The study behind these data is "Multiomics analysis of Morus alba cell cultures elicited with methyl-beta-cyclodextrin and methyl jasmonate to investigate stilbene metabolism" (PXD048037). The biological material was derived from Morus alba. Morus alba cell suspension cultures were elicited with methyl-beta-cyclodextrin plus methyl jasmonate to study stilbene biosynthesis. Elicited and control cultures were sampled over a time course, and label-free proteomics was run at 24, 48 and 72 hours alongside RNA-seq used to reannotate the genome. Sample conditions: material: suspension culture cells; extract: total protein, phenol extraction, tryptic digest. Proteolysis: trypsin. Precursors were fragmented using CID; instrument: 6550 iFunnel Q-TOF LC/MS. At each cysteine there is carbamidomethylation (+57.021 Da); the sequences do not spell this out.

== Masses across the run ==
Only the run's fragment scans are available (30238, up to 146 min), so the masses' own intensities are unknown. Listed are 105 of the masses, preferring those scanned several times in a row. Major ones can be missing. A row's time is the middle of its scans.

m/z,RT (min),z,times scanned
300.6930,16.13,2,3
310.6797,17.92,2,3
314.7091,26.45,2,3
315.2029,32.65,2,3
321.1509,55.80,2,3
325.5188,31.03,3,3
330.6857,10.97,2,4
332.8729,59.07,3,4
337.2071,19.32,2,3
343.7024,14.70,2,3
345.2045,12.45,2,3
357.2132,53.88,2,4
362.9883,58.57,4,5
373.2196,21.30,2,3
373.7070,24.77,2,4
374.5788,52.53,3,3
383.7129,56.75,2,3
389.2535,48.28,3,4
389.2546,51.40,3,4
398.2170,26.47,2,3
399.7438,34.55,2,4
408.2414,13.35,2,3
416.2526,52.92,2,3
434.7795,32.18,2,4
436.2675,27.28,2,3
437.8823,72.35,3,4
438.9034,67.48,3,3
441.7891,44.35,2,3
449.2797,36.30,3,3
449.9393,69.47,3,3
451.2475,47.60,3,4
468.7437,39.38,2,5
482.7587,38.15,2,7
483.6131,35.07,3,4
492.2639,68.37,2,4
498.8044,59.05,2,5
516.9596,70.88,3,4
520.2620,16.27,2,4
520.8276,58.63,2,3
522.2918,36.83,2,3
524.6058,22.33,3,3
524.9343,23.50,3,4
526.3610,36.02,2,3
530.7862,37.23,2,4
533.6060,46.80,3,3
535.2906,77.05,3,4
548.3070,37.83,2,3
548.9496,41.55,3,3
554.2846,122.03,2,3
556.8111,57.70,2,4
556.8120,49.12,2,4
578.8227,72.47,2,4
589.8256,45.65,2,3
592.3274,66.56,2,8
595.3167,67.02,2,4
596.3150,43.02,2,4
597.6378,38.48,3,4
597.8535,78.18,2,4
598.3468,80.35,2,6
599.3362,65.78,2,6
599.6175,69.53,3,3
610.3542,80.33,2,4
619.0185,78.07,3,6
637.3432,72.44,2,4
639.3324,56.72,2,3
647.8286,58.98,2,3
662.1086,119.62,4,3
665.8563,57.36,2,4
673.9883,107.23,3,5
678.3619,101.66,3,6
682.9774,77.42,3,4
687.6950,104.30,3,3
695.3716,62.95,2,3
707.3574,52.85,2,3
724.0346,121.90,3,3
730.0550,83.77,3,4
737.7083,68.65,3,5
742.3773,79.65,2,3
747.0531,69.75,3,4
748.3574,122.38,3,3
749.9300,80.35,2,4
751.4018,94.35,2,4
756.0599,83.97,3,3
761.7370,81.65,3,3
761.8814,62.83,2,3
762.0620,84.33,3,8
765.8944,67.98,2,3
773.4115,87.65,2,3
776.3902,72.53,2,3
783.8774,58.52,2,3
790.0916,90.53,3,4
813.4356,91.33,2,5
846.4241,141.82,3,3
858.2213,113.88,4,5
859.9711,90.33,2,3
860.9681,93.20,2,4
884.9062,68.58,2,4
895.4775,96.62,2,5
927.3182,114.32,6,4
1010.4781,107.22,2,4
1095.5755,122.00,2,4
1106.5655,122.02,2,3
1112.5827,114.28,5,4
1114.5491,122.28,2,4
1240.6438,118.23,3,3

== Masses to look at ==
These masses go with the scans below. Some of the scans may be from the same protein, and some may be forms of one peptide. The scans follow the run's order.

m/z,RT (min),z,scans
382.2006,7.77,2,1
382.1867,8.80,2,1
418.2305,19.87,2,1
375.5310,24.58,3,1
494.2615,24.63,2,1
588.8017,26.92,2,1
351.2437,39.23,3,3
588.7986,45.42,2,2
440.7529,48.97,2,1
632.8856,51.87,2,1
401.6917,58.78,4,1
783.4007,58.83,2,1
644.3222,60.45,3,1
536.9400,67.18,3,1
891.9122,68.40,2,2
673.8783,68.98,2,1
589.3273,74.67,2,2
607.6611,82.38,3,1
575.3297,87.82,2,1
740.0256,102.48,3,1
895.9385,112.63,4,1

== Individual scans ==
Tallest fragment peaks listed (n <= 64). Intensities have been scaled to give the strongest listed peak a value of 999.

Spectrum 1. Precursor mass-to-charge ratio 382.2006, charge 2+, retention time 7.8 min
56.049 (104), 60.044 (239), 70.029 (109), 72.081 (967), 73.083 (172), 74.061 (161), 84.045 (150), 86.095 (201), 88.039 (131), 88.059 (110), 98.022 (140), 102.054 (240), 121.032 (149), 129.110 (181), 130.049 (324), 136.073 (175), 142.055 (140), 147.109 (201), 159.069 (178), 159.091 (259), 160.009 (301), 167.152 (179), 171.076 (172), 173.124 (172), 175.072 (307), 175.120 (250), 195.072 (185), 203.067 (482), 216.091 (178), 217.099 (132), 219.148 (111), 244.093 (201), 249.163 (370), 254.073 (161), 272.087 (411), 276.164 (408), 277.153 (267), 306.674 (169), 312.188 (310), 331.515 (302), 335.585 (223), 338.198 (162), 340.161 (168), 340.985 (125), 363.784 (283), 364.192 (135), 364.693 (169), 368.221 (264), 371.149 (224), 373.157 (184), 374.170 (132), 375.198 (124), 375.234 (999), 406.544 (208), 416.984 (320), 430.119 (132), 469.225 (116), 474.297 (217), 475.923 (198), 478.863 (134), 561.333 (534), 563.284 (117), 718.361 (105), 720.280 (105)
Assignment: DSSVVTR
Est. probability: 0.99
Peak identities:
56.049 104 none
60.044 239 immonium S
70.029 109 none
72.081 967 immonium V
73.083 172 immonium V 13C
74.061 161 immonium T
84.045 150 none
86.095 201 none
88.039 131 a1
88.059 110 none
98.022 140 none
102.054 240 none
121.032 149 none
129.110 181 none
130.049 324 none
136.073 175 none
142.055 140 none
147.109 201 none
159.069 178 none
159.091 259 none
160.009 301 none
167.152 179 none
171.076 172 none
173.124 172 none
175.072 307 a2
175.120 250 y1
195.072 185 none
203.067 482 b2
216.091 178 none
217.099 132 none
219.148 111 none
244.093 201 none
249.163 370 none
254.073 161 none
272.087 411 b3-H2O
276.164 408 y2
277.153 267 none
306.674 169 none
312.188 310 none
331.515 302 none
335.585 223 none
338.198 162 none
340.161 168 none
340.985 125 none
363.784 283 none
364.192 135 none
364.693 169 none
368.221 264 none
371.149 224 b4-H2O
373.157 184 none
374.170 132 none
375.198 124 none
375.234 999 y3
406.544 208 none
416.984 320 none
430.119 132 none
469.225 116 none
474.297 217 y4
475.923 198 none
478.863 134 none
561.333 534 y5
563.284 117 none
718.361 105 none
720.280 105 none

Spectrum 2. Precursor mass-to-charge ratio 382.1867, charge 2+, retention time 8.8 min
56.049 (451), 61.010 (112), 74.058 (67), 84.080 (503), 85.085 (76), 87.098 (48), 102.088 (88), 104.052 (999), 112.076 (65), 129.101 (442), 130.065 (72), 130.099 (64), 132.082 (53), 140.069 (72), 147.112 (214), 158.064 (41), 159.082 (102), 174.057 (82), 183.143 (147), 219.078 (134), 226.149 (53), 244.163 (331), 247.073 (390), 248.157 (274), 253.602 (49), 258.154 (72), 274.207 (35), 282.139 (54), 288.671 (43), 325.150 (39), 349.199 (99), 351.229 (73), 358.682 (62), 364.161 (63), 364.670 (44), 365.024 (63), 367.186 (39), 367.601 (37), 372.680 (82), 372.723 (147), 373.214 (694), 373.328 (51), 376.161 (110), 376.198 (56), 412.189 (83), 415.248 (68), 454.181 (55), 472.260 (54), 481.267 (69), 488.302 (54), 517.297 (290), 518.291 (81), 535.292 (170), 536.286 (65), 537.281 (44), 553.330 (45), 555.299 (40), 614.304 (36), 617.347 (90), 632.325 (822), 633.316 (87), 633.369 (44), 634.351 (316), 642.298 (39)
Assignment: MDTPATK
Est. probability: 0.25
Peak identities:
56.049 451 none
61.010 112 none
74.058 67 immonium T
84.080 503 immonium K-NH3
85.085 76 none
87.098 48 none
102.088 88 none
104.052 999 immonium M
112.076 65 none
129.101 442 y1-H2O
130.065 72 none
130.099 64 none
132.082 53 none
140.069 72 none
147.112 214 y1
158.064 41 none
159.082 102 none
174.057 82 none
183.143 147 none
219.078 134 a2
226.149 53 none
244.163 331 none
247.073 390 b2
248.157 274 y2
253.602 49 none
258.154 72 none
274.207 35 none
282.139 54 none
288.671 43 none
325.150 39 none
349.199 99 none
351.229 73 none
358.682 62 none
364.161 63 none
364.670 44 none
365.024 63 none
367.186 39 none
367.601 37 none
372.680 82 none
372.723 147 none
373.214 694 none
373.328 51 none
376.161 110 none
376.198 56 none
412.189 83 none
415.248 68 none
454.181 55 none
472.260 54 none
481.267 69 none
488.302 54 none
517.297 290 y5
518.291 81 none
535.292 170 none
536.286 65 none
537.281 44 none
553.330 45 none
555.299 40 none
614.304 36 y6-H2O
617.347 90 none
632.325 822 y6
633.316 87 none
633.369 44 none
634.351 316 none
642.298 39 none

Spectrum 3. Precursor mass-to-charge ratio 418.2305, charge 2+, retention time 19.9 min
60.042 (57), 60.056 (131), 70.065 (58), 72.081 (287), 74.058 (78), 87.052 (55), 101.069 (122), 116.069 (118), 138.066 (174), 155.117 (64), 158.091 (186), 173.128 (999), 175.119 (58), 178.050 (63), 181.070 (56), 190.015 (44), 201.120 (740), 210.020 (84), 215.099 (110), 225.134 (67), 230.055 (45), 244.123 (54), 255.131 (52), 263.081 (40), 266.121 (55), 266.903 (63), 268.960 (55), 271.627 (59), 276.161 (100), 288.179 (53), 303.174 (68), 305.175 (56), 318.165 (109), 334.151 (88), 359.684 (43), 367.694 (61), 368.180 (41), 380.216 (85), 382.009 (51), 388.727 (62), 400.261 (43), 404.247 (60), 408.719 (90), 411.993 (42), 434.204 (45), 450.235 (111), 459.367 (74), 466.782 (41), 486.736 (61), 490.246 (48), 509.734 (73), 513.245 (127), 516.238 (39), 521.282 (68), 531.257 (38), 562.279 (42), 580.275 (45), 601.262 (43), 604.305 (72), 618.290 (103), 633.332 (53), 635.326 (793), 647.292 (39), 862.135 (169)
Assignment: TVNAFQR
Est. probability: 0.85
Peak identities:
60.042 57 none
60.056 131 none
70.065 58 none
72.081 287 immonium V
74.058 78 none
87.052 55 none
101.069 122 immonium Q
116.069 118 none
138.066 174 none
155.117 64 none
158.091 186 y1-NH3
173.128 999 a2
175.119 58 y1
178.050 63 none
181.070 56 none
190.015 44 none
201.120 740 b2
210.020 84 none
215.099 110 none
225.134 67 none
230.055 45 none
244.123 54 none
255.131 52 none
263.081 40 none
266.121 55 none
266.903 63 none
268.960 55 none
271.627 59 none
276.161 100 none
288.179 53 none
303.174 68 y2
305.175 56 none
318.165 109 y5 2+
334.151 88 none
359.684 43 none
367.694 61 y6 2+
368.180 41 none
380.216 85 none
382.009 51 none
388.727 62 none
400.261 43 none
404.247 60 none
408.719 90 none
411.993 42 none
434.204 45 none
450.235 111 none
459.367 74 none
466.782 41 none
486.736 61 none
490.246 48 none
509.734 73 none
513.245 127 none
516.238 39 b5-NH3
521.282 68 y4
531.257 38 none
562.279 42 none
580.275 45 none
601.262 43 none
604.305 72 none
618.290 103 y5-NH3
633.332 53 none
635.326 793 y5
647.292 39 none
862.135 169 none

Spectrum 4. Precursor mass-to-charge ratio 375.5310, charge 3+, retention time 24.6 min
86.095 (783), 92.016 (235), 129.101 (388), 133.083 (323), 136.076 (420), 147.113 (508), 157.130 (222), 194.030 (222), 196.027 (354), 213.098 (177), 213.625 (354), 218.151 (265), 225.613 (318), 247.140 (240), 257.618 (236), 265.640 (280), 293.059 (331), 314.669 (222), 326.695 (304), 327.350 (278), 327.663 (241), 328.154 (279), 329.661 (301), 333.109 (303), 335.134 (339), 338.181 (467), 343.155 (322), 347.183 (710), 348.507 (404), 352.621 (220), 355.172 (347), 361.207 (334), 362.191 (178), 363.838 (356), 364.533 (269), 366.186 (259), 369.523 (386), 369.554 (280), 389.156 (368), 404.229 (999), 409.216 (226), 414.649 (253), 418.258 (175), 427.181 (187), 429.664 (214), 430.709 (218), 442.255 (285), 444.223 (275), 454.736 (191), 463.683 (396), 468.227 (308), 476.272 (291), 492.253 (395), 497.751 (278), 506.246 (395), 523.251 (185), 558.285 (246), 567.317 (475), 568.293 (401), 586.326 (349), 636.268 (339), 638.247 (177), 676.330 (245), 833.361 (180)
Assignment: LKDNSYWAK
Est. probability: 0.85
Peak identities:
86.095 783 immonium L/I
92.016 235 none
129.101 388 y1-H2O
133.083 323 none
136.076 420 immonium Y
147.113 508 y1
157.130 222 none
194.030 222 none
196.027 354 none
213.098 177 none
213.625 354 none
218.151 265 y2
225.613 318 none
247.140 240 none
257.618 236 none
265.640 280 none
293.059 331 none
314.669 222 none
326.695 304 none
327.350 278 none
327.663 241 y5 2+
328.154 279 none
329.661 301 none
333.109 303 none
335.134 339 none
338.181 467 none
343.155 322 none
347.183 710 none
348.507 404 none
352.621 220 none
355.172 347 none
361.207 334 none
362.191 178 none
363.838 356 none
364.533 269 none
366.186 259 none
369.523 386 precursor-H2O 3+
369.554 280 none
389.156 368 none
404.229 999 y3
409.216 226 none
414.649 253 none
418.258 175 none
427.181 187 none
429.664 214 none
430.709 218 none
442.255 285 none
444.223 275 none
454.736 191 none
463.683 396 none
468.227 308 none
476.272 291 none
492.253 395 none
497.751 278 none
506.246 395 y8 2+
523.251 185 none
558.285 246 b5
567.317 475 none
568.293 401 none
586.326 349 none
636.268 339 none
638.247 177 none
676.330 245 none
833.361 180 none

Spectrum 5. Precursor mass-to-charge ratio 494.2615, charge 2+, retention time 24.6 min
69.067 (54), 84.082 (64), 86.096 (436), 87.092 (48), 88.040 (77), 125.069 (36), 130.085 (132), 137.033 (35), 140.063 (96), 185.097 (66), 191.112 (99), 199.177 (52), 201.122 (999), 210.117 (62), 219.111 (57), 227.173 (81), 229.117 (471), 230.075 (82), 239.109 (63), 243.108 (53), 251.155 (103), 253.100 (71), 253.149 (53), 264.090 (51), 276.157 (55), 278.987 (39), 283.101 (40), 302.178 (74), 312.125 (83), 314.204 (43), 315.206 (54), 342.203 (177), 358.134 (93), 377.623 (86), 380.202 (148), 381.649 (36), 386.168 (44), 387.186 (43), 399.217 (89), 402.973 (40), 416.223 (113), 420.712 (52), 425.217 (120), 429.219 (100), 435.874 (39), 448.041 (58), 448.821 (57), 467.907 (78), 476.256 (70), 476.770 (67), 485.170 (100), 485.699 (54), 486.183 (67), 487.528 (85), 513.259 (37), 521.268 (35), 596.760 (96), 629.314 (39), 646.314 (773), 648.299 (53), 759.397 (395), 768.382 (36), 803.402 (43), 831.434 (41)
Assignment: DLIGNAQEK
Est. probability: 0.95
Peak identities:
69.067 54 none
84.082 64 immonium K-NH3
86.096 436 immonium L/I
87.092 48 none
88.040 77 a1
125.069 36 none
130.085 132 y1-NH3
137.033 35 none
140.063 96 none
185.097 66 none
191.112 99 none
199.177 52 none
201.122 999 a2
210.117 62 none
219.111 57 none
227.173 81 int(LI)
229.117 471 b2
230.075 82 none
239.109 63 none
243.108 53 int(GNA)
251.155 103 none
253.100 71 none
253.149 53 none
264.090 51 none
276.157 55 y2
278.987 39 none
283.101 40 none
302.178 74 none
312.125 83 none
314.204 43 a3
315.206 54 none
342.203 177 b3
358.134 93 none
377.623 86 none
380.202 148 y7 2+
381.649 36 none
386.168 44 none
387.186 43 y3-NH3
399.217 89 b4
402.973 40 none
416.223 113 none
420.712 52 none
425.217 120 none
429.219 100 none
435.874 39 none
448.041 58 none
448.821 57 none
467.907 78 none
476.256 70 none
476.770 67 none
485.170 100 none
485.699 54 none
486.183 67 none
487.528 85 none
513.259 37 b5
521.268 35 none
596.760 96 none
629.314 39 none
646.314 773 y6
648.299 53 none
759.397 395 y7
768.382 36 none
803.402 43 none
831.434 41 none

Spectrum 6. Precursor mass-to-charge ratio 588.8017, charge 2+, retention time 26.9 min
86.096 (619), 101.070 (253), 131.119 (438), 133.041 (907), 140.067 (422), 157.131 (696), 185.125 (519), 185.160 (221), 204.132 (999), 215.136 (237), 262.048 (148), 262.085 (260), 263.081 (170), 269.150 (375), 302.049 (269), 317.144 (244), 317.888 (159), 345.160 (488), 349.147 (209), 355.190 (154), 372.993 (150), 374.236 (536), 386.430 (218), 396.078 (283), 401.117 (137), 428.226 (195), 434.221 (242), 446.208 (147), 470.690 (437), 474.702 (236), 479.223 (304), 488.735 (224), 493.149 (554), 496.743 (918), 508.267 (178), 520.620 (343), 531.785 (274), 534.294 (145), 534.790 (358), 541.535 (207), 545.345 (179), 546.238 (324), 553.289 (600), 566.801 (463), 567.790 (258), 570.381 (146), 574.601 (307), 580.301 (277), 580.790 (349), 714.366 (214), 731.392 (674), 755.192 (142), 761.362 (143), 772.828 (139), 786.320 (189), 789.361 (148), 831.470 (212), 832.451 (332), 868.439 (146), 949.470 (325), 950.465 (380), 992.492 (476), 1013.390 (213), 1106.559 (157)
Assignment: ALCTGEK(+43.01)GIGK
Est. probability: 0.90
Peak identities:
86.096 619 immonium L/I
101.070 253 none
131.119 438 none
133.041 907 none
140.067 422 none
157.131 696 a2
185.125 519 b2
185.160 221 none
204.132 999 y2
215.136 237 none
262.048 148 none
262.085 260 none
263.081 170 none
269.150 375 none
302.049 269 none
317.144 244 none
317.888 159 none
345.160 488 b3
349.147 209 none
355.190 154 none
372.993 150 none
374.236 536 y4
386.430 218 none
396.078 283 none
401.117 137 none
428.226 195 none
434.221 242 none
446.208 147 b4
470.690 437 none
474.702 236 none
479.223 304 none
488.735 224 none
493.149 554 none
496.743 918 y9 2+
508.267 178 none
520.620 343 none
531.785 274 none
534.294 145 none
534.790 358 none
541.535 207 none
545.345 179 y5
546.238 324 none
553.289 600 y10 2+
566.801 463 none
567.790 258 none
570.381 146 none
574.601 307 none
580.301 277 precursor-NH3 2+
580.790 349 none
714.366 214 y7-NH3
731.392 674 y7
755.192 142 none
761.362 143 none
772.828 139 none
786.320 189 none
789.361 148 none
831.470 212 none
832.451 332 y8
868.439 146 none
949.470 325 none
950.465 380 none
992.492 476 y9
1013.390 213 none
1106.559 157 none

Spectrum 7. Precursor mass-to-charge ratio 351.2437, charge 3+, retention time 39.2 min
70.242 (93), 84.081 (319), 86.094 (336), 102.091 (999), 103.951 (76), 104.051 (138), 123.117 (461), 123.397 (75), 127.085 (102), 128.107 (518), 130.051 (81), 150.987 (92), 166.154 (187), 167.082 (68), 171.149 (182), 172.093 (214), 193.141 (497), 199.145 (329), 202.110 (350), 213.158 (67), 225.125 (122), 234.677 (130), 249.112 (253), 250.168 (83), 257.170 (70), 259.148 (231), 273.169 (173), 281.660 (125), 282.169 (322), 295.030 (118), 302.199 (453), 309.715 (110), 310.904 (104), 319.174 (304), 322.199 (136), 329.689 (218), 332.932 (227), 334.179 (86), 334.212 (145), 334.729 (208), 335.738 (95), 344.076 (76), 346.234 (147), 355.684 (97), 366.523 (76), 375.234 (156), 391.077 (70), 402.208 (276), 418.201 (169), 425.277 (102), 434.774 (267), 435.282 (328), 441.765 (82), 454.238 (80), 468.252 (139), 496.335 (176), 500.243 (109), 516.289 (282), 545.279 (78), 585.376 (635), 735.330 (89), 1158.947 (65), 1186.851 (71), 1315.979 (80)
Assignment: no peptide assigned

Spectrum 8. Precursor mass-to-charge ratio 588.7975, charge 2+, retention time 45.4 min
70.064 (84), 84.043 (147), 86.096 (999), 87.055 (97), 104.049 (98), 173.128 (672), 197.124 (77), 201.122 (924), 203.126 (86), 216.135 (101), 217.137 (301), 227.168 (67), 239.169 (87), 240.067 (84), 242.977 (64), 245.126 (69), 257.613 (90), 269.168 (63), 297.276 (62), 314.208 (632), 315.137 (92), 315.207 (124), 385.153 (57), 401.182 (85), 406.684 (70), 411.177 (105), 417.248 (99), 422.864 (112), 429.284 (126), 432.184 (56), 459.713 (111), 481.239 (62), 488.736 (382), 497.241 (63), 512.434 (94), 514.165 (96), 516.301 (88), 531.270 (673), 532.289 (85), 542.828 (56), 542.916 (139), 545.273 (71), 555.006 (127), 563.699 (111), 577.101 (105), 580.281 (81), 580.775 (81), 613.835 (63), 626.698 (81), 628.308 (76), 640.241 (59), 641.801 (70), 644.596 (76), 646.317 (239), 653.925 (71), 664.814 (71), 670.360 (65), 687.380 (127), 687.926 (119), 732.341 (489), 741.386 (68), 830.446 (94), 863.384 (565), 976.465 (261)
Assignment: SLIMSNPQMR
Est. probability: 0.99
Peak identities:
70.064 84 immonium P
84.043 147 immonium Q-NH3
86.096 999 immonium L/I
87.055 97 immonium N
104.049 98 immonium M
173.128 672 a2
197.124 77 none
201.122 924 b2
203.126 86 none
216.135 101 none
217.137 301 none
227.168 67 none
239.169 87 none
240.067 84 none
242.977 64 none
245.126 69 none
257.613 90 none
269.168 63 none
297.276 62 none
314.208 632 b3
315.137 92 none
315.207 124 none
385.153 57 none
401.182 85 none
406.684 70 none
411.177 105 none
417.248 99 none
422.864 112 none
429.284 126 none
432.184 56 none
459.713 111 none
481.239 62 none
488.736 382 y8 2+
497.241 63 none
512.434 94 none
514.165 96 none
516.301 88 none
531.270 673 y4
532.289 85 none
542.828 56 none
542.916 139 none
545.273 71 y9 2+
555.006 127 none
563.699 111 none
577.101 105 none
580.281 81 precursor-NH3 2+
580.775 81 none
613.835 63 none
626.698 81 none
628.308 76 b6-H2O
640.241 59 none
641.801 70 none
644.596 76 none
646.317 239 b6
653.925 71 none
664.814 71 none
670.360 65 none
687.380 127 none
687.926 119 none
732.341 489 y6
741.386 68 none
830.446 94 none
863.384 565 y7
976.465 261 y8

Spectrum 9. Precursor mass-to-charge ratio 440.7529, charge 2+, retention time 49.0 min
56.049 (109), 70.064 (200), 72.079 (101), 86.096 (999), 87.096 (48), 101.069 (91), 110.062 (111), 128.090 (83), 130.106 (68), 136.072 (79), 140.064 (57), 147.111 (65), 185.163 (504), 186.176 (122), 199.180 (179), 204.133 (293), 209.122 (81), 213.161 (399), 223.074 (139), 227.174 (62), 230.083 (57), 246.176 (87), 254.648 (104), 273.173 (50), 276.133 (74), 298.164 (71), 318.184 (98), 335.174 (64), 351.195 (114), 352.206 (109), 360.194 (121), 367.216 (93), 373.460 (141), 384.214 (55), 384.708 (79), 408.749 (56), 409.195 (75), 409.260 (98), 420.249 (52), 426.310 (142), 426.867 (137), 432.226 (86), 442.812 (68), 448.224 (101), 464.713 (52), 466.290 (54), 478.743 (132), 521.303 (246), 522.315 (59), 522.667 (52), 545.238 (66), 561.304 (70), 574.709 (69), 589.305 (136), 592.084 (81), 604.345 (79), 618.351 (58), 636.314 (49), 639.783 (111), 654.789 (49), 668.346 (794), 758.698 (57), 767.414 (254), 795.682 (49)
Assignment: IVM(+15.99)GLFGK
Est. probability: 0.95
Peak identities:
56.049 109 none
70.064 200 none
72.079 101 immonium V
86.096 999 immonium L/I
87.096 48 none
101.069 91 none
110.062 111 none
128.090 83 none
130.106 68 none
136.072 79 none
140.064 57 none
147.111 65 y1
185.163 504 a2
186.176 122 none
199.180 179 none
204.133 293 y2
209.122 81 none
213.161 399 b2
223.074 139 none
227.174 62 none
230.083 57 none
246.176 87 none
254.648 104 none
273.173 50 none
276.133 74 none
298.164 71 none
318.184 98 int(GLF)
335.174 64 none
351.195 114 none
352.206 109 none
360.194 121 b3
367.216 93 none
373.460 141 none
384.214 55 y7 2+
384.708 79 none
408.749 56 none
409.195 75 none
409.260 98 none
420.249 52 none
426.310 142 none
426.867 137 none
432.226 86 none
442.812 68 none
448.224 101 none
464.713 52 none
466.290 54 none
478.743 132 none
521.303 246 y5
522.315 59 none
522.667 52 none
545.238 66 none
561.304 70 none
574.709 69 none
589.305 136 none
592.084 81 none
604.345 79 y6-CH4SO
618.351 58 none
636.314 49 none
639.783 111 none
654.789 49 none
668.346 794 y6
758.698 57 none
767.414 254 y7
795.682 49 none

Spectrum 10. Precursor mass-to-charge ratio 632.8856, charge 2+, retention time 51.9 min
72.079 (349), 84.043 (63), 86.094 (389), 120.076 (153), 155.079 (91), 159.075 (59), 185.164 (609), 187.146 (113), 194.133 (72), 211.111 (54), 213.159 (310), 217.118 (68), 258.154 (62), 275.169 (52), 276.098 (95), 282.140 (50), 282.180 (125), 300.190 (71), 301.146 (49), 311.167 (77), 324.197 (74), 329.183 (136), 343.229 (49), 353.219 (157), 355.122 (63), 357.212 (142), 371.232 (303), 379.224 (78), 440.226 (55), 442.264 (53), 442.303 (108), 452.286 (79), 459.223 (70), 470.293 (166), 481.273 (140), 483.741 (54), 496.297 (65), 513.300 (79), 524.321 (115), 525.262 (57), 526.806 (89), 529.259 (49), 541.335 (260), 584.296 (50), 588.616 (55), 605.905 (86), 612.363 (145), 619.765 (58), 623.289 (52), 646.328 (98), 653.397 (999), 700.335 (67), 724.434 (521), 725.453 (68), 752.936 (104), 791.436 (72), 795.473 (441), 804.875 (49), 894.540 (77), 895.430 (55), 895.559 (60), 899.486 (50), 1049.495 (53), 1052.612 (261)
Assignment: VISAVAAPPALQK
Est. probability: 0.99
Peak identities:
72.079 349 immonium V
84.043 63 immonium Q-NH3
86.094 389 immonium L/I
120.076 153 none
155.079 91 none
159.075 59 int(SA)
185.164 609 a2
187.146 113 none
194.133 72 none
211.111 54 none
213.159 310 b2
217.118 68 none
258.154 62 none
275.169 52 y2
276.098 95 none
282.140 50 none
282.180 125 b3-H2O
300.190 71 b3
301.146 49 none
311.167 77 none
324.197 74 none
329.183 136 int(SAVA)
343.229 49 none
353.219 157 b4-H2O
355.122 63 none
357.212 142 none
371.232 303 b4
379.224 78 none
440.226 55 none
442.264 53 y4-NH3
442.303 108 a5
452.286 79 b5-H2O
459.223 70 none
470.293 166 b5
481.273 140 none
483.741 54 none
496.297 65 none
513.300 79 none
524.321 115 none
525.262 57 none
526.806 89 y11 2+
529.259 49 none
541.335 260 b6
584.296 50 none
588.616 55 none
605.905 86 none
612.363 145 b7
619.765 58 none
623.289 52 none
646.328 98 none
653.397 999 y6
700.335 67 none
724.434 521 y7
725.453 68 none
752.936 104 none
791.436 72 none
795.473 441 y8
804.875 49 none
894.540 77 y9
895.430 55 none
895.559 60 none
899.486 50 none
1049.495 53 none
1052.612 261 y11

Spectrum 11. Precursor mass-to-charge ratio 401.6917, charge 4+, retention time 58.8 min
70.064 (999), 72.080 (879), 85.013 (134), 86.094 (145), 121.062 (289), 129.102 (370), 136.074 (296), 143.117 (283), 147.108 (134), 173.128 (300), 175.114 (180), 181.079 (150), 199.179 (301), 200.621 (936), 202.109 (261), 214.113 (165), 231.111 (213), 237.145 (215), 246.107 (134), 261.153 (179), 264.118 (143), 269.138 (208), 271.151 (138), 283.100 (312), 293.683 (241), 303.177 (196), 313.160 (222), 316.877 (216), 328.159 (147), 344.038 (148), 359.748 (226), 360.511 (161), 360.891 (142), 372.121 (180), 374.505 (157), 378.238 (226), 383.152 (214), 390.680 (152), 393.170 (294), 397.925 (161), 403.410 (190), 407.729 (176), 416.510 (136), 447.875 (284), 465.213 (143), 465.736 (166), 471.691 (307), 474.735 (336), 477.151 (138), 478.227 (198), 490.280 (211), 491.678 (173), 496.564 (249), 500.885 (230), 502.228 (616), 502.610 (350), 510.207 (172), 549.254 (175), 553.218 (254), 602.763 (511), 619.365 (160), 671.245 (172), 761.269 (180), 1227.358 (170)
Assignment: unknown

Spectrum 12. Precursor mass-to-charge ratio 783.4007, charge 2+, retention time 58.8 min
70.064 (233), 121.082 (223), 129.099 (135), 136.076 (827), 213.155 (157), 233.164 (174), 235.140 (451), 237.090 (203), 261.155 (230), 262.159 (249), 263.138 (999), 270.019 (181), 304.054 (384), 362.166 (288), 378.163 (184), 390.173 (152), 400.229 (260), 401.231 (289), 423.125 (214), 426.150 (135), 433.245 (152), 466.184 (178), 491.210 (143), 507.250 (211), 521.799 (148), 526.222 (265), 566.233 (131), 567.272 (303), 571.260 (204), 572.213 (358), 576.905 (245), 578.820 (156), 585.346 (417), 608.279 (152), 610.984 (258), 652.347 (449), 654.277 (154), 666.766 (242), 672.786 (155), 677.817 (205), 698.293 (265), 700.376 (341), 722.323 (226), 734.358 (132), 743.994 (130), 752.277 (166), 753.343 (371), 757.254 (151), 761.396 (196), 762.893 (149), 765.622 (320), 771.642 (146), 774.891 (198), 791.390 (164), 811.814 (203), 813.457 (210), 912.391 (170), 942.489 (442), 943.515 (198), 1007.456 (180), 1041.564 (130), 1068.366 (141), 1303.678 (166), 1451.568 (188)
Assignment: VYFDVEIDGKPAGR
Est. probability: 0.99
Peak identities:
70.064 233 immonium P
121.082 223 none
129.099 135 none
136.076 827 immonium Y
213.155 157 none
233.164 174 none
235.140 451 a2
237.090 203 none
261.155 230 none
262.159 249 none
263.138 999 b2
270.019 181 none
304.054 384 none
362.166 288 none
378.163 184 none
390.173 152 none
400.229 260 y4
401.231 289 none
423.125 214 none
426.150 135 none
433.245 152 none
466.184 178 none
491.210 143 int(FDVE)
507.250 211 none
521.799 148 none
526.222 265 none
566.233 131 none
567.272 303 none
571.260 204 none
572.213 358 none
576.905 245 none
578.820 156 none
585.346 417 y6
608.279 152 none
610.984 258 none
652.347 449 none
654.277 154 none
666.766 242 none
672.786 155 none
677.817 205 none
698.293 265 none
700.376 341 y7
722.323 226 none
734.358 132 none
743.994 130 none
752.277 166 none
753.343 371 b6
757.254 151 none
761.396 196 none
762.893 149 none
765.622 320 none
771.642 146 none
774.891 198 precursor-NH3 2+
791.390 164 none
811.814 203 none
813.457 210 y8
912.391 170 none
942.489 442 y9
943.515 198 none
1007.456 180 none
1041.564 130 y10
1068.366 141 none
1303.678 166 y12
1451.568 188 none

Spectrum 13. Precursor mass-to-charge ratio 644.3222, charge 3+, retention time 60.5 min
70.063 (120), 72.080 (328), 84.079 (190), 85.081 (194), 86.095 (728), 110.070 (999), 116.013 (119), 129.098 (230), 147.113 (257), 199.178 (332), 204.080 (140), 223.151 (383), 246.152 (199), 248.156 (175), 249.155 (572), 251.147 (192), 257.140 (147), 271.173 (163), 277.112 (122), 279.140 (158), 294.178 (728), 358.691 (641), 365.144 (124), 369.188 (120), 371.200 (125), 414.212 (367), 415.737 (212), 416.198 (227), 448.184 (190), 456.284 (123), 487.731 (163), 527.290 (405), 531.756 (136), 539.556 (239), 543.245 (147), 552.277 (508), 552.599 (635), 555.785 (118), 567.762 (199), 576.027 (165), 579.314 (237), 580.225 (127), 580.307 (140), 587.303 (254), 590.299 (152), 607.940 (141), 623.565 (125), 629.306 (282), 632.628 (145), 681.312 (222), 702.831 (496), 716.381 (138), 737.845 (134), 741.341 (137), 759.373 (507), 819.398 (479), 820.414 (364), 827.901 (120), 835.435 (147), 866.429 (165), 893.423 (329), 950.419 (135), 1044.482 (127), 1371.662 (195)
Assignment: YLHICANETIHGVEFK
Est. probability: 0.99
Peak identities:
70.063 120 none
72.080 328 immonium V
84.079 190 none
85.081 194 none
86.095 728 immonium L/I
110.070 999 immonium H
116.013 119 none
129.098 230 none
147.113 257 y1
199.178 332 none
204.080 140 none
223.151 383 none
246.152 199 none
248.156 175 none
249.155 572 none
251.147 192 none
257.140 147 none
271.173 163 none
277.112 122 none
279.140 158 none
294.178 728 y2
358.691 641 y6 2+
365.144 124 none
369.188 120 none
371.200 125 none
414.212 367 b3
415.737 212 none
416.198 227 none
448.184 190 none
456.284 123 none
487.731 163 none
527.290 405 b4
531.756 136 none
539.556 239 none
543.245 147 b9-NH3 2+
552.277 508 none
552.599 635 none
555.785 118 none
567.762 199 none
576.027 165 none
579.314 237 y5
580.225 127 none
580.307 140 none
587.303 254 y10 2+
590.299 152 none
607.940 141 none
623.565 125 none
629.306 282 none
632.628 145 none
681.312 222 none
702.831 496 y12 2+
716.381 138 y6
737.845 134 none
741.341 137 none
759.373 507 y13 2+
819.398 479 b14 2+
820.414 364 none
827.901 120 y14 2+
835.435 147 none
866.429 165 none
893.423 329 none
950.419 135 none
1044.482 127 none
1371.662 195 none

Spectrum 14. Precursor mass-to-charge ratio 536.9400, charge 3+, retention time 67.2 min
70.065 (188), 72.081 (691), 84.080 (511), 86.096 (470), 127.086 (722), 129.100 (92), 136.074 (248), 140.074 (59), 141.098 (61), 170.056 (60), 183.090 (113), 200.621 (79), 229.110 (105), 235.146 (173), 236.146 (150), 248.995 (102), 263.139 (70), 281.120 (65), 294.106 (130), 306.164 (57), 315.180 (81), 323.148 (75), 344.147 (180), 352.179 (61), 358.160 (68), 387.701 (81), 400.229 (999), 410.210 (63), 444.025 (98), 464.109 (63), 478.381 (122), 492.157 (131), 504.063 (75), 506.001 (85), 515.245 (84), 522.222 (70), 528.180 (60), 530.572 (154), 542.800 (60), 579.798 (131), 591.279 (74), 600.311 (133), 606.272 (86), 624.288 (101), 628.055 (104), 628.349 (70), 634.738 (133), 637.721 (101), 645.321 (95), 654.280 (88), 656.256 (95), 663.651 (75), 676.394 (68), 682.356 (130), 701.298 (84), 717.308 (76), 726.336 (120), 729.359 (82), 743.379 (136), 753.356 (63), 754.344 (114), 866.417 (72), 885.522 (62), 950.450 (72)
Relative to scan 12, the neutral mass is about 43.01 Da heavier. Recurring here: scan 12's b2, b6 and y4. Shifted by that mass: that scan's y6 to 628.349, y7 to 743.379.
Assignment: VYFDVEIDGK(+43.01)PAGR
Est. probability: 0.90
Peak identities:
70.065 188 immonium P
72.081 691 immonium V
84.080 511 none
86.096 470 immonium L/I
127.086 722 none
129.100 92 none
136.074 248 immonium Y
140.074 59 none
141.098 61 none
170.056 60 none
183.090 113 none
200.621 79 y4 2+
229.110 105 none
235.146 173 a2
236.146 150 none
248.995 102 none
263.139 70 b2
281.120 65 none
294.106 130 none
306.164 57 y6-NH3 2+
315.180 81 none
323.148 75 none
344.147 180 int(DVE)
352.179 61 none
358.160 68 int(EID)
387.701 81 none
400.229 999 y4
410.210 63 b3
444.025 98 none
464.109 63 none
478.381 122 none
492.157 131 none
504.063 75 none
506.001 85 none
515.245 84 none
522.222 70 none
528.180 60 none
530.572 154 none
542.800 60 y10 2+
579.798 131 none
591.279 74 none
600.311 133 y11 2+
606.272 86 none
624.288 101 none
628.055 104 none
628.349 70 y6
634.738 133 none
637.721 101 none
645.321 95 none
654.280 88 none
656.256 95 none
663.651 75 none
676.394 68 none
682.356 130 none
701.298 84 none
717.308 76 none
726.336 120 none
729.359 82 none
743.379 136 y7
753.356 63 b6
754.344 114 none
866.417 72 b7
885.522 62 none
950.450 72 none

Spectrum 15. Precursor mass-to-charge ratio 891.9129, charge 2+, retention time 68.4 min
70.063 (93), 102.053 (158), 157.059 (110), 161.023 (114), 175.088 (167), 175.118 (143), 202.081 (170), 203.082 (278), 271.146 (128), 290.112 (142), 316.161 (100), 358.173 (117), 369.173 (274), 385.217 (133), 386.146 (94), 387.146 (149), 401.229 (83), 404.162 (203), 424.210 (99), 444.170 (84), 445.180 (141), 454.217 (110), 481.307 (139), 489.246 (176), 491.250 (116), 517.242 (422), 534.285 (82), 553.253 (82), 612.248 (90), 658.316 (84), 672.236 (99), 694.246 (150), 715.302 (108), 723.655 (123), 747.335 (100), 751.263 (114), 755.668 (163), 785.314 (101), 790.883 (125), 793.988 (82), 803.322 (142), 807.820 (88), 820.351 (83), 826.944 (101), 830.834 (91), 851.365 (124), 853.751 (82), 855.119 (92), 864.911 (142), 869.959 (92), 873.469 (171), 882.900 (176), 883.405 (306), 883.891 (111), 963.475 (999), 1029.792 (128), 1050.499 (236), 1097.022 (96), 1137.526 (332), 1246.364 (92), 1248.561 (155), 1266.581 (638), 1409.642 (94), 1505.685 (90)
Assignment: AMSNIESSPEGFNMLR
Est. probability: 0.99
Peak identities:
70.063 93 immonium P
102.053 158 none
157.059 110 none
161.023 114 none
175.088 167 a2
175.118 143 y1
202.081 170 int(SN)
203.082 278 b2
271.146 128 none
290.112 142 b3
316.161 100 none
358.173 117 none
369.173 274 none
385.217 133 none
386.146 94 b4-H2O
387.146 149 none
401.229 83 y3-H2O
404.162 203 b4
424.210 99 none
444.170 84 none
445.180 141 none
454.217 110 none
481.307 139 none
489.246 176 a5
491.250 116 none
517.242 422 b5
534.285 82 none
553.253 82 none
612.248 90 none
658.316 84 none
672.236 99 none
694.246 150 none
715.302 108 b7-H2O
723.655 123 none
747.335 100 none
751.263 114 none
755.668 163 none
785.314 101 none
790.883 125 y14 2+
793.988 82 none
803.322 142 b8-NH3
807.820 88 none
820.351 83 b8
826.944 101 none
830.834 91 none
851.365 124 none
853.751 82 none
855.119 92 none
864.911 142 none
869.959 92 none
873.469 171 none
882.900 176 precursor-H2O 2+
883.405 306 precursor-NH3 2+
883.891 111 none
963.475 999 y8
1029.792 128 none
1050.499 236 y9
1097.022 96 none
1137.526 332 y10
1246.364 92 none
1248.561 155 y11-H2O
1266.581 638 y11
1409.642 94 none
1505.685 90 none

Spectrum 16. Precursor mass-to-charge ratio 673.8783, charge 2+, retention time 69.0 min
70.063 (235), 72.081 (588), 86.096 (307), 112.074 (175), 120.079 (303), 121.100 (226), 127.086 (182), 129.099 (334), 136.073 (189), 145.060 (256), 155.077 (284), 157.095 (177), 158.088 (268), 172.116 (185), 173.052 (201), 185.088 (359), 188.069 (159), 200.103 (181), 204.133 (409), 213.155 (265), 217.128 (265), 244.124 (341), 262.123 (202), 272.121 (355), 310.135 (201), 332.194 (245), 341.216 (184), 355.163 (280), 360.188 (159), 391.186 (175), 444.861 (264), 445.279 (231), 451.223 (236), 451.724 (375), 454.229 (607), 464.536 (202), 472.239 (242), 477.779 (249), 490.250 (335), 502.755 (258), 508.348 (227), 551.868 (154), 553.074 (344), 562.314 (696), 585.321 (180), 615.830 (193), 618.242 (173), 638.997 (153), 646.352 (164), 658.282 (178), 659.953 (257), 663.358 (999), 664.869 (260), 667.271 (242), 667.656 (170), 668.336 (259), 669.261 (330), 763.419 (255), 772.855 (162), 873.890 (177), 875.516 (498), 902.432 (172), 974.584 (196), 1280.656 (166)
Assignment: DGVTVLVTGSLTGK
Est. probability: 0.99
Peak identities:
70.063 235 none
72.081 588 immonium V
86.096 307 immonium L/I
112.074 175 none
120.079 303 none
121.100 226 none
127.086 182 none
129.099 334 none
136.073 189 none
145.060 256 a2
155.077 284 none
157.095 177 none
158.088 268 none
172.116 185 none
173.052 201 b2
185.088 359 none
188.069 159 none
200.103 181 none
204.133 409 y2
213.155 265 none
217.128 265 none
244.124 341 a3
262.123 202 none
272.121 355 b3
310.135 201 none
332.194 245 none
341.216 184 none
355.163 280 b4-H2O
360.188 159 none
391.186 175 none
444.861 264 none
445.279 231 none
451.223 236 none
451.724 375 none
454.229 607 b5-H2O
464.536 202 none
472.239 242 b5
477.779 249 none
490.250 335 none
502.755 258 none
508.348 227 none
551.868 154 none
553.074 344 none
562.314 696 y6
585.321 180 b6
615.830 193 none
618.242 173 none
638.997 153 none
646.352 164 none
658.282 178 none
659.953 257 none
663.358 999 y7
664.869 260 precursor-H2O 2+
667.271 242 none
667.656 170 none
668.336 259 none
669.261 330 none
763.419 255 none
772.855 162 none
873.890 177 none
875.516 498 y9
902.432 172 none
974.584 196 y10
1280.656 166 none

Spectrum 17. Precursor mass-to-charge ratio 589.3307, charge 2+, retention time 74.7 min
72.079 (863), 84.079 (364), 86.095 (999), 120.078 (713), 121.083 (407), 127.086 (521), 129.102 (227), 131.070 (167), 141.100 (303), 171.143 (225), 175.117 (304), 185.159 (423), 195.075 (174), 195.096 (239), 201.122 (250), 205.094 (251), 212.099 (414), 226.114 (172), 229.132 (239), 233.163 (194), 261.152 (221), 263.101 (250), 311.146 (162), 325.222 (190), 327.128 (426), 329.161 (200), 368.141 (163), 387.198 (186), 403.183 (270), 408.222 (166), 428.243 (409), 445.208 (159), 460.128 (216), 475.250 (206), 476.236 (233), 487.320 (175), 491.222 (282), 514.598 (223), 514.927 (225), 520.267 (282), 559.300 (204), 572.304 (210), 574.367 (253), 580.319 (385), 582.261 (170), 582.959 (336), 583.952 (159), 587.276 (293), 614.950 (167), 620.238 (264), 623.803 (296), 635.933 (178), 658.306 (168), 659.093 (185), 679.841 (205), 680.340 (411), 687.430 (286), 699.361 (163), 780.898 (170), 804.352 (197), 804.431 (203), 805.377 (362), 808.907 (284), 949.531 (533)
Assignment: GK(+43.01)DFLSIINK
Est. probability: 0.90
Peak identities:
72.079 863 none
84.079 364 none
86.095 999 immonium L/I
120.078 713 immonium F
121.083 407 none
127.086 521 none
129.102 227 y1-H2O
131.070 167 none
141.100 303 none
171.143 225 none
175.117 304 none
185.159 423 none
195.075 174 none
195.096 239 none
201.122 250 none
205.094 251 none
212.099 414 b2-NH3
226.114 172 none
229.132 239 b2
233.163 194 none
261.152 221 y2
263.101 250 none
311.146 162 none
325.222 190 none
327.128 426 b3-NH3
329.161 200 none
368.141 163 none
387.198 186 none
403.183 270 none
408.222 166 none
428.243 409 none
445.208 159 none
460.128 216 none
475.250 206 none
476.236 233 none
487.320 175 y4
491.222 282 b4
514.598 223 none
514.927 225 none
520.267 282 none
559.300 204 none
572.304 210 none
574.367 253 y5
580.319 385 precursor-H2O 2+
582.261 170 none
582.959 336 none
583.952 159 none
587.276 293 b5-NH3
614.950 167 none
620.238 264 none
623.803 296 none
635.933 178 none
658.306 168 none
659.093 185 none
679.841 205 none
680.340 411 none
687.430 286 y6
699.361 163 none
780.898 170 none
804.352 197 none
804.431 203 b7
805.377 362 none
808.907 284 none
949.531 533 y8

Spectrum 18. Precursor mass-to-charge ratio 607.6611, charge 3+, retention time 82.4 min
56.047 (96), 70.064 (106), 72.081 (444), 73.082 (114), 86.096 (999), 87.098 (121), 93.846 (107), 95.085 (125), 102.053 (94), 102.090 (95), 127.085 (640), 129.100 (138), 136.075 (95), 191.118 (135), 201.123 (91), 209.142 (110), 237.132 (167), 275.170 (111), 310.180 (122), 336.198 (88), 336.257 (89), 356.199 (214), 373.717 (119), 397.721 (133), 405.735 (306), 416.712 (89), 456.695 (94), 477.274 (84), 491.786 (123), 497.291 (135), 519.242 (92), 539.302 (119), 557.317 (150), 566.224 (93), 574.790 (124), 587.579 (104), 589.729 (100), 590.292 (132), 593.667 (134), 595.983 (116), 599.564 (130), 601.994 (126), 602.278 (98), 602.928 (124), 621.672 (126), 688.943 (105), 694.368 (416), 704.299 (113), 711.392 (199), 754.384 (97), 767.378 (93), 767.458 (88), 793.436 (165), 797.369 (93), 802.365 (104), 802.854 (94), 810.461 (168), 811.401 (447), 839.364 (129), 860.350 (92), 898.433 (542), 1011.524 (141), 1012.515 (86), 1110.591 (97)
Assignment: HVVFGK(+43.01)VLSGMDVVYK
Est. probability: 0.90
Peak identities:
56.047 96 none
70.064 106 none
72.081 444 immonium V
73.082 114 none
86.096 999 immonium L/I
87.098 121 none
93.846 107 none
95.085 125 none
102.053 94 none
102.090 95 none
127.085 640 none
129.100 138 none
136.075 95 immonium Y
191.118 135 none
201.123 91 int(LS)
209.142 110 a2
237.132 167 b2
275.170 111 none
310.180 122 y2
336.198 88 b3
336.257 89 none
356.199 214 b6 2+
373.717 119 none
397.721 133 none
405.735 306 b7 2+
416.712 89 none
456.695 94 none
477.274 84 none
491.786 123 none
497.291 135 none
519.242 92 none
539.302 119 none
557.317 150 none
566.224 93 none
574.790 124 none
587.579 104 none
589.729 100 none
590.292 132 none
593.667 134 none
595.983 116 none
599.564 130 none
601.994 126 precursor-NH3 3+
602.278 98 none
602.928 124 none
621.672 126 none
688.943 105 none
694.368 416 b6-NH3
704.299 113 none
711.392 199 b6
754.384 97 y6
767.378 93 none
767.458 88 none
793.436 165 b7-NH3
797.369 93 none
802.365 104 none
802.854 94 none
810.461 168 b7
811.401 447 y7
839.364 129 none
860.350 92 none
898.433 542 y8
1011.524 141 y9
1012.515 86 none
1110.591 97 y10

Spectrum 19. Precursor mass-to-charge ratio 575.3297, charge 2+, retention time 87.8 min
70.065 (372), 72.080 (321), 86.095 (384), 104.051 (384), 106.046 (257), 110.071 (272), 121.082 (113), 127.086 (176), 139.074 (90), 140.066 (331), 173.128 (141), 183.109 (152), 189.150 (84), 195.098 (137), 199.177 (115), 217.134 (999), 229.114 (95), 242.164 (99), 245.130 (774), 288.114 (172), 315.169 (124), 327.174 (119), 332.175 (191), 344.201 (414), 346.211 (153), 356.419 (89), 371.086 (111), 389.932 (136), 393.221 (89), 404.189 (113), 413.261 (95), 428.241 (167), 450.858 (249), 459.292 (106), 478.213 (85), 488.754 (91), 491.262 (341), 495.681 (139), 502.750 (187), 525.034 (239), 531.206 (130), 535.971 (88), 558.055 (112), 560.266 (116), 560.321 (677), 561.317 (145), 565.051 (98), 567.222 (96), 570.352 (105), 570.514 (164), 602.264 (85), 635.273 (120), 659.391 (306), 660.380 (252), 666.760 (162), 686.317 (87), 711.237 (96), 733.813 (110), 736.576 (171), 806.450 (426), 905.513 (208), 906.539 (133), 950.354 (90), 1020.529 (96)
Assignment: MLVFVPPHPL
Est. probability: 0.45
Peak identities:
70.065 372 immonium P
72.080 321 immonium V
86.095 384 immonium L/I
104.051 384 immonium M
106.046 257 none
110.071 272 immonium H
121.082 113 none
127.086 176 none
139.074 90 none
140.066 331 none
173.128 141 none
183.109 152 none
189.150 84 none
195.098 137 none
199.177 115 none
217.134 999 a2
229.114 95 none
242.164 99 none
245.130 774 b2
288.114 172 none
315.169 124 none
327.174 119 none
332.175 191 none
344.201 414 b3
346.211 153 int(VFV)
356.419 89 none
371.086 111 none
389.932 136 none
393.221 89 none
404.189 113 none
413.261 95 none
428.241 167 none
450.858 249 none
459.292 106 int(LVFV)
478.213 85 none
488.754 91 none
491.262 341 b4
495.681 139 none
502.750 187 none
525.034 239 none
531.206 130 none
535.971 88 none
558.055 112 none
560.266 116 none
560.321 677 y5
561.317 145 none
565.051 98 none
567.222 96 none
570.352 105 none
570.514 164 none
602.264 85 none
635.273 120 none
659.391 306 y6
660.380 252 none
666.760 162 none
686.317 87 none
711.237 96 none
733.813 110 none
736.576 171 none
806.450 426 y7
905.513 208 y8
906.539 133 none
950.354 90 none
1020.529 96 none

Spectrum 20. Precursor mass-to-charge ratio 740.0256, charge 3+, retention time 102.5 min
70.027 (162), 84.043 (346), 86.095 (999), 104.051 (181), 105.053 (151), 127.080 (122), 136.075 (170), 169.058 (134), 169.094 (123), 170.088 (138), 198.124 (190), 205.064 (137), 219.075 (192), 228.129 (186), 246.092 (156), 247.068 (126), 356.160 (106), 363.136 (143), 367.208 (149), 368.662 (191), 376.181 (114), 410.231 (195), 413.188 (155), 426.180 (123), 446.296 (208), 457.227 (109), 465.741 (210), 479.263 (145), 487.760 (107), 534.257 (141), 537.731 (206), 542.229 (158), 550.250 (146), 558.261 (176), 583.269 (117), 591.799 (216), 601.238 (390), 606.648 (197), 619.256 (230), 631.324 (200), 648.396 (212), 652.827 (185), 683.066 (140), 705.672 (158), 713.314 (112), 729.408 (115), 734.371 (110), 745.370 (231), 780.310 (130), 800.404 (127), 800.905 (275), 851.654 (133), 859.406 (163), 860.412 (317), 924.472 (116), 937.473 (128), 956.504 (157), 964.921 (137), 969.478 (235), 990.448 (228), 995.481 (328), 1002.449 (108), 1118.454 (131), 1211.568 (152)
Assignment: EIMNMPAIQSLMNNPDLMR
Est. probability: 0.90
Peak identities:
70.027 162 none
84.043 346 none
86.095 999 immonium L/I
104.051 181 immonium M
105.053 151 none
127.080 122 none
136.075 170 none
169.058 134 none
169.094 123 none
170.088 138 none
198.124 190 none
205.064 137 none
219.075 192 none
228.129 186 none
246.092 156 none
247.068 126 none
356.160 106 b3-H2O
363.136 143 none
367.208 149 none
368.662 191 none
376.181 114 none
410.231 195 none
413.188 155 none
426.180 123 none
446.296 208 none
457.227 109 none
465.741 210 none
479.263 145 none
487.760 107 none
534.257 141 none
537.731 206 none
542.229 158 none
550.250 146 none
558.261 176 none
583.269 117 none
591.799 216 none
601.238 390 b5-H2O
606.648 197 none
619.256 230 b5
631.324 200 y5
648.396 212 none
652.827 185 none
683.066 140 none
705.672 158 none
713.314 112 none
729.408 115 none
734.371 110 none
745.370 231 y6
780.310 130 none
800.404 127 y14 2+
800.905 275 none
851.654 133 none
859.406 163 y7
860.412 317 none
924.472 116 none
937.473 128 none
956.504 157 none
964.921 137 none
969.478 235 none
990.448 228 y8
995.481 328 none
1002.449 108 none
1118.454 131 none
1211.568 152 b11-NH3

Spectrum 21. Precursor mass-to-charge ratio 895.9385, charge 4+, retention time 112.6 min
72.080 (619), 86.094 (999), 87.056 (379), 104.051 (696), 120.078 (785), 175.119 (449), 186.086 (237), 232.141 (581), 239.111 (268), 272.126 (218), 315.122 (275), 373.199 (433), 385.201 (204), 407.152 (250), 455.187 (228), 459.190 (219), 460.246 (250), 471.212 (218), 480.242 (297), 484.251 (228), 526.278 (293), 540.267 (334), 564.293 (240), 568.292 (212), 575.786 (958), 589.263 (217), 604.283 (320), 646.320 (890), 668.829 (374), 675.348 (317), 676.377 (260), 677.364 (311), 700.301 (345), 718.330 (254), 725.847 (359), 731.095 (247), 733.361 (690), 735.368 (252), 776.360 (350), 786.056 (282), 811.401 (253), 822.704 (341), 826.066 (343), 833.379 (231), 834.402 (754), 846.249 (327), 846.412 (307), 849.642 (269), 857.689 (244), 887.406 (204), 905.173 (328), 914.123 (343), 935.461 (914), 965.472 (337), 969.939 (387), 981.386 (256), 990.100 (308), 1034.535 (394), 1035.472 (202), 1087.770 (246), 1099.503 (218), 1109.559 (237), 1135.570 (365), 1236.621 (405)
Assignment: HTGPGLLSMANAGQDTNGSQFFITTVTTSWLDGR
Est. probability: 0.99
Peak identities:
72.080 619 immonium V
86.094 999 immonium L/I
87.056 379 immonium N
104.051 696 immonium M
120.078 785 immonium F
175.119 449 y1
186.086 237 int(AN)
232.141 581 y2
239.111 268 b2
272.126 218 none
315.122 275 none
373.199 433 b8-H2O 2+
385.201 204 none
407.152 250 none
455.187 228 none
459.190 219 none
460.246 250 y4
471.212 218 none
480.242 297 none
484.251 228 none
526.278 293 none
540.267 334 b11 2+
564.293 240 none
568.292 212 y10 2+
575.786 958 b12 2+
589.263 217 none
604.283 320 none
646.320 890 y5
668.829 374 none
675.348 317 y12 2+
676.377 260 b7
677.364 311 none
700.301 345 none
718.330 254 none
725.847 359 b15 2+
731.095 247 none
733.361 690 y6
735.368 252 none
776.360 350 b16 2+
786.056 282 none
811.401 253 none
822.704 341 none
826.066 343 none
833.379 231 b17 2+
834.402 754 y7
846.249 327 none
846.412 307 none
849.642 269 none
857.689 244 none
887.406 204 none
905.173 328 none
914.123 343 none
935.461 914 y8
965.472 337 b10
969.939 387 none
981.386 256 none
990.100 308 none
1034.535 394 y9
1035.472 202 none
1087.770 246 none
1099.503 218 none
1109.559 237 none
1135.570 365 y10
1236.621 405 y11

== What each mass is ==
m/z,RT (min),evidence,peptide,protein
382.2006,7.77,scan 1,DSSVVTR,Fumarylacetoacetase (W9QM42)
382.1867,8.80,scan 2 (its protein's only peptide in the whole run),MDTPATK (only a guess),"PB1 domain-containing protein (W9SQ44), if the peptide is right (rests on one peptide)"
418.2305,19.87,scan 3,TVNAFQR,Srp40 C-terminal domain-containing protein (W9R679)
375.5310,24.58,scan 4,LKDNSYWAK,Srp40 C-terminal domain-containing protein (W9R679)
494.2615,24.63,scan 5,DLIGNAQEK,Phosphoserine aminotransferase (W9SMR2)
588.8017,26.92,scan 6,ALCTGEK(+43.01)GIGK,Peptidyl-prolyl cis-trans isomerase (W9RP45)
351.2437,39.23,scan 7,unassigned,-
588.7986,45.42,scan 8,SLIMSNPQMR,Ubiquilin-1 (W9S8S6)
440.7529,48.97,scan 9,IVM(+15.99)GLFGK,Peptidyl-prolyl cis-trans isomerase (W9RP45)
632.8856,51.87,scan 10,VISAVAAPPALQK,uracil phosphoribosyltransferase (W9QG49)
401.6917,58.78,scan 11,unassigned,-
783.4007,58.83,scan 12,VYFDVEIDGKPAGR,Peptidyl-prolyl cis-trans isomerase (W9RP45)
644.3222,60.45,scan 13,YLHICANETIHGVEFK,Phosphoserine aminotransferase (W9SMR2)
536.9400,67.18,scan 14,VYFDVEIDGK(+43.01)PAGR,Peptidyl-prolyl cis-trans isomerase (W9RP45)
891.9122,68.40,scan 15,AMSNIESSPEGFNMLR,Ubiquilin-1 (W9S8S6)
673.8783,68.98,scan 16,DGVTVLVTGSLTGK,Putative G3BP-like protein (W9QR06)
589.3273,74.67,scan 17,GK(+43.01)DFLSIINK,Phosphoserine aminotransferase (W9SMR2)
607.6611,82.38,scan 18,HVVFGK(+43.01)VLSGMDVVYK,Peptidyl-prolyl cis-trans isomerase (W9RP45)
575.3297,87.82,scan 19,MLVFVPPHPL (only a guess),"uracil phosphoribosyltransferase (W9QG49), if the peptide is right"
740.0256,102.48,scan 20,EIMNMPAIQSLMNNPDLMR,Ubiquilin-1 (W9S8S6)
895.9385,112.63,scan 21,HTGPGLLSMANAGQDTNGSQFFITTVTTSWLDGR,Peptidyl-prolyl cis-trans isomerase (W9RP45)

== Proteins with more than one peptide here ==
- Scans 3 and 4: 2 peptides of Srp40 C-terminal domain-containing protein (L484_005570, W9R679, Morus notabilis). These scans cover residues 271-277 and 290-298 of its 353 residues.
- Scans 5, 13 and 17: 3 peptides of Phosphoserine aminotransferase (L484_026578, W9SMR2, Morus notabilis). These scans cover residues 104-113, 205-220 and 272-280 of its 422 residues.
- Scans 6, 9, 12, 14, 18 and 21: 5 peptides of Peptidyl-prolyl cis-trans isomerase (L484_022005, W9RP45, Morus notabilis). These scans cover residues 37-58, 69-79 and 130-179 of its 204 residues.
- Scans 8, 15 and 20: 3 peptides of Ubiquilin-1 (L484_006581, W9S8S6, Morus notabilis). These scans cover residues 182-210 and 252-267 of its 553 residues.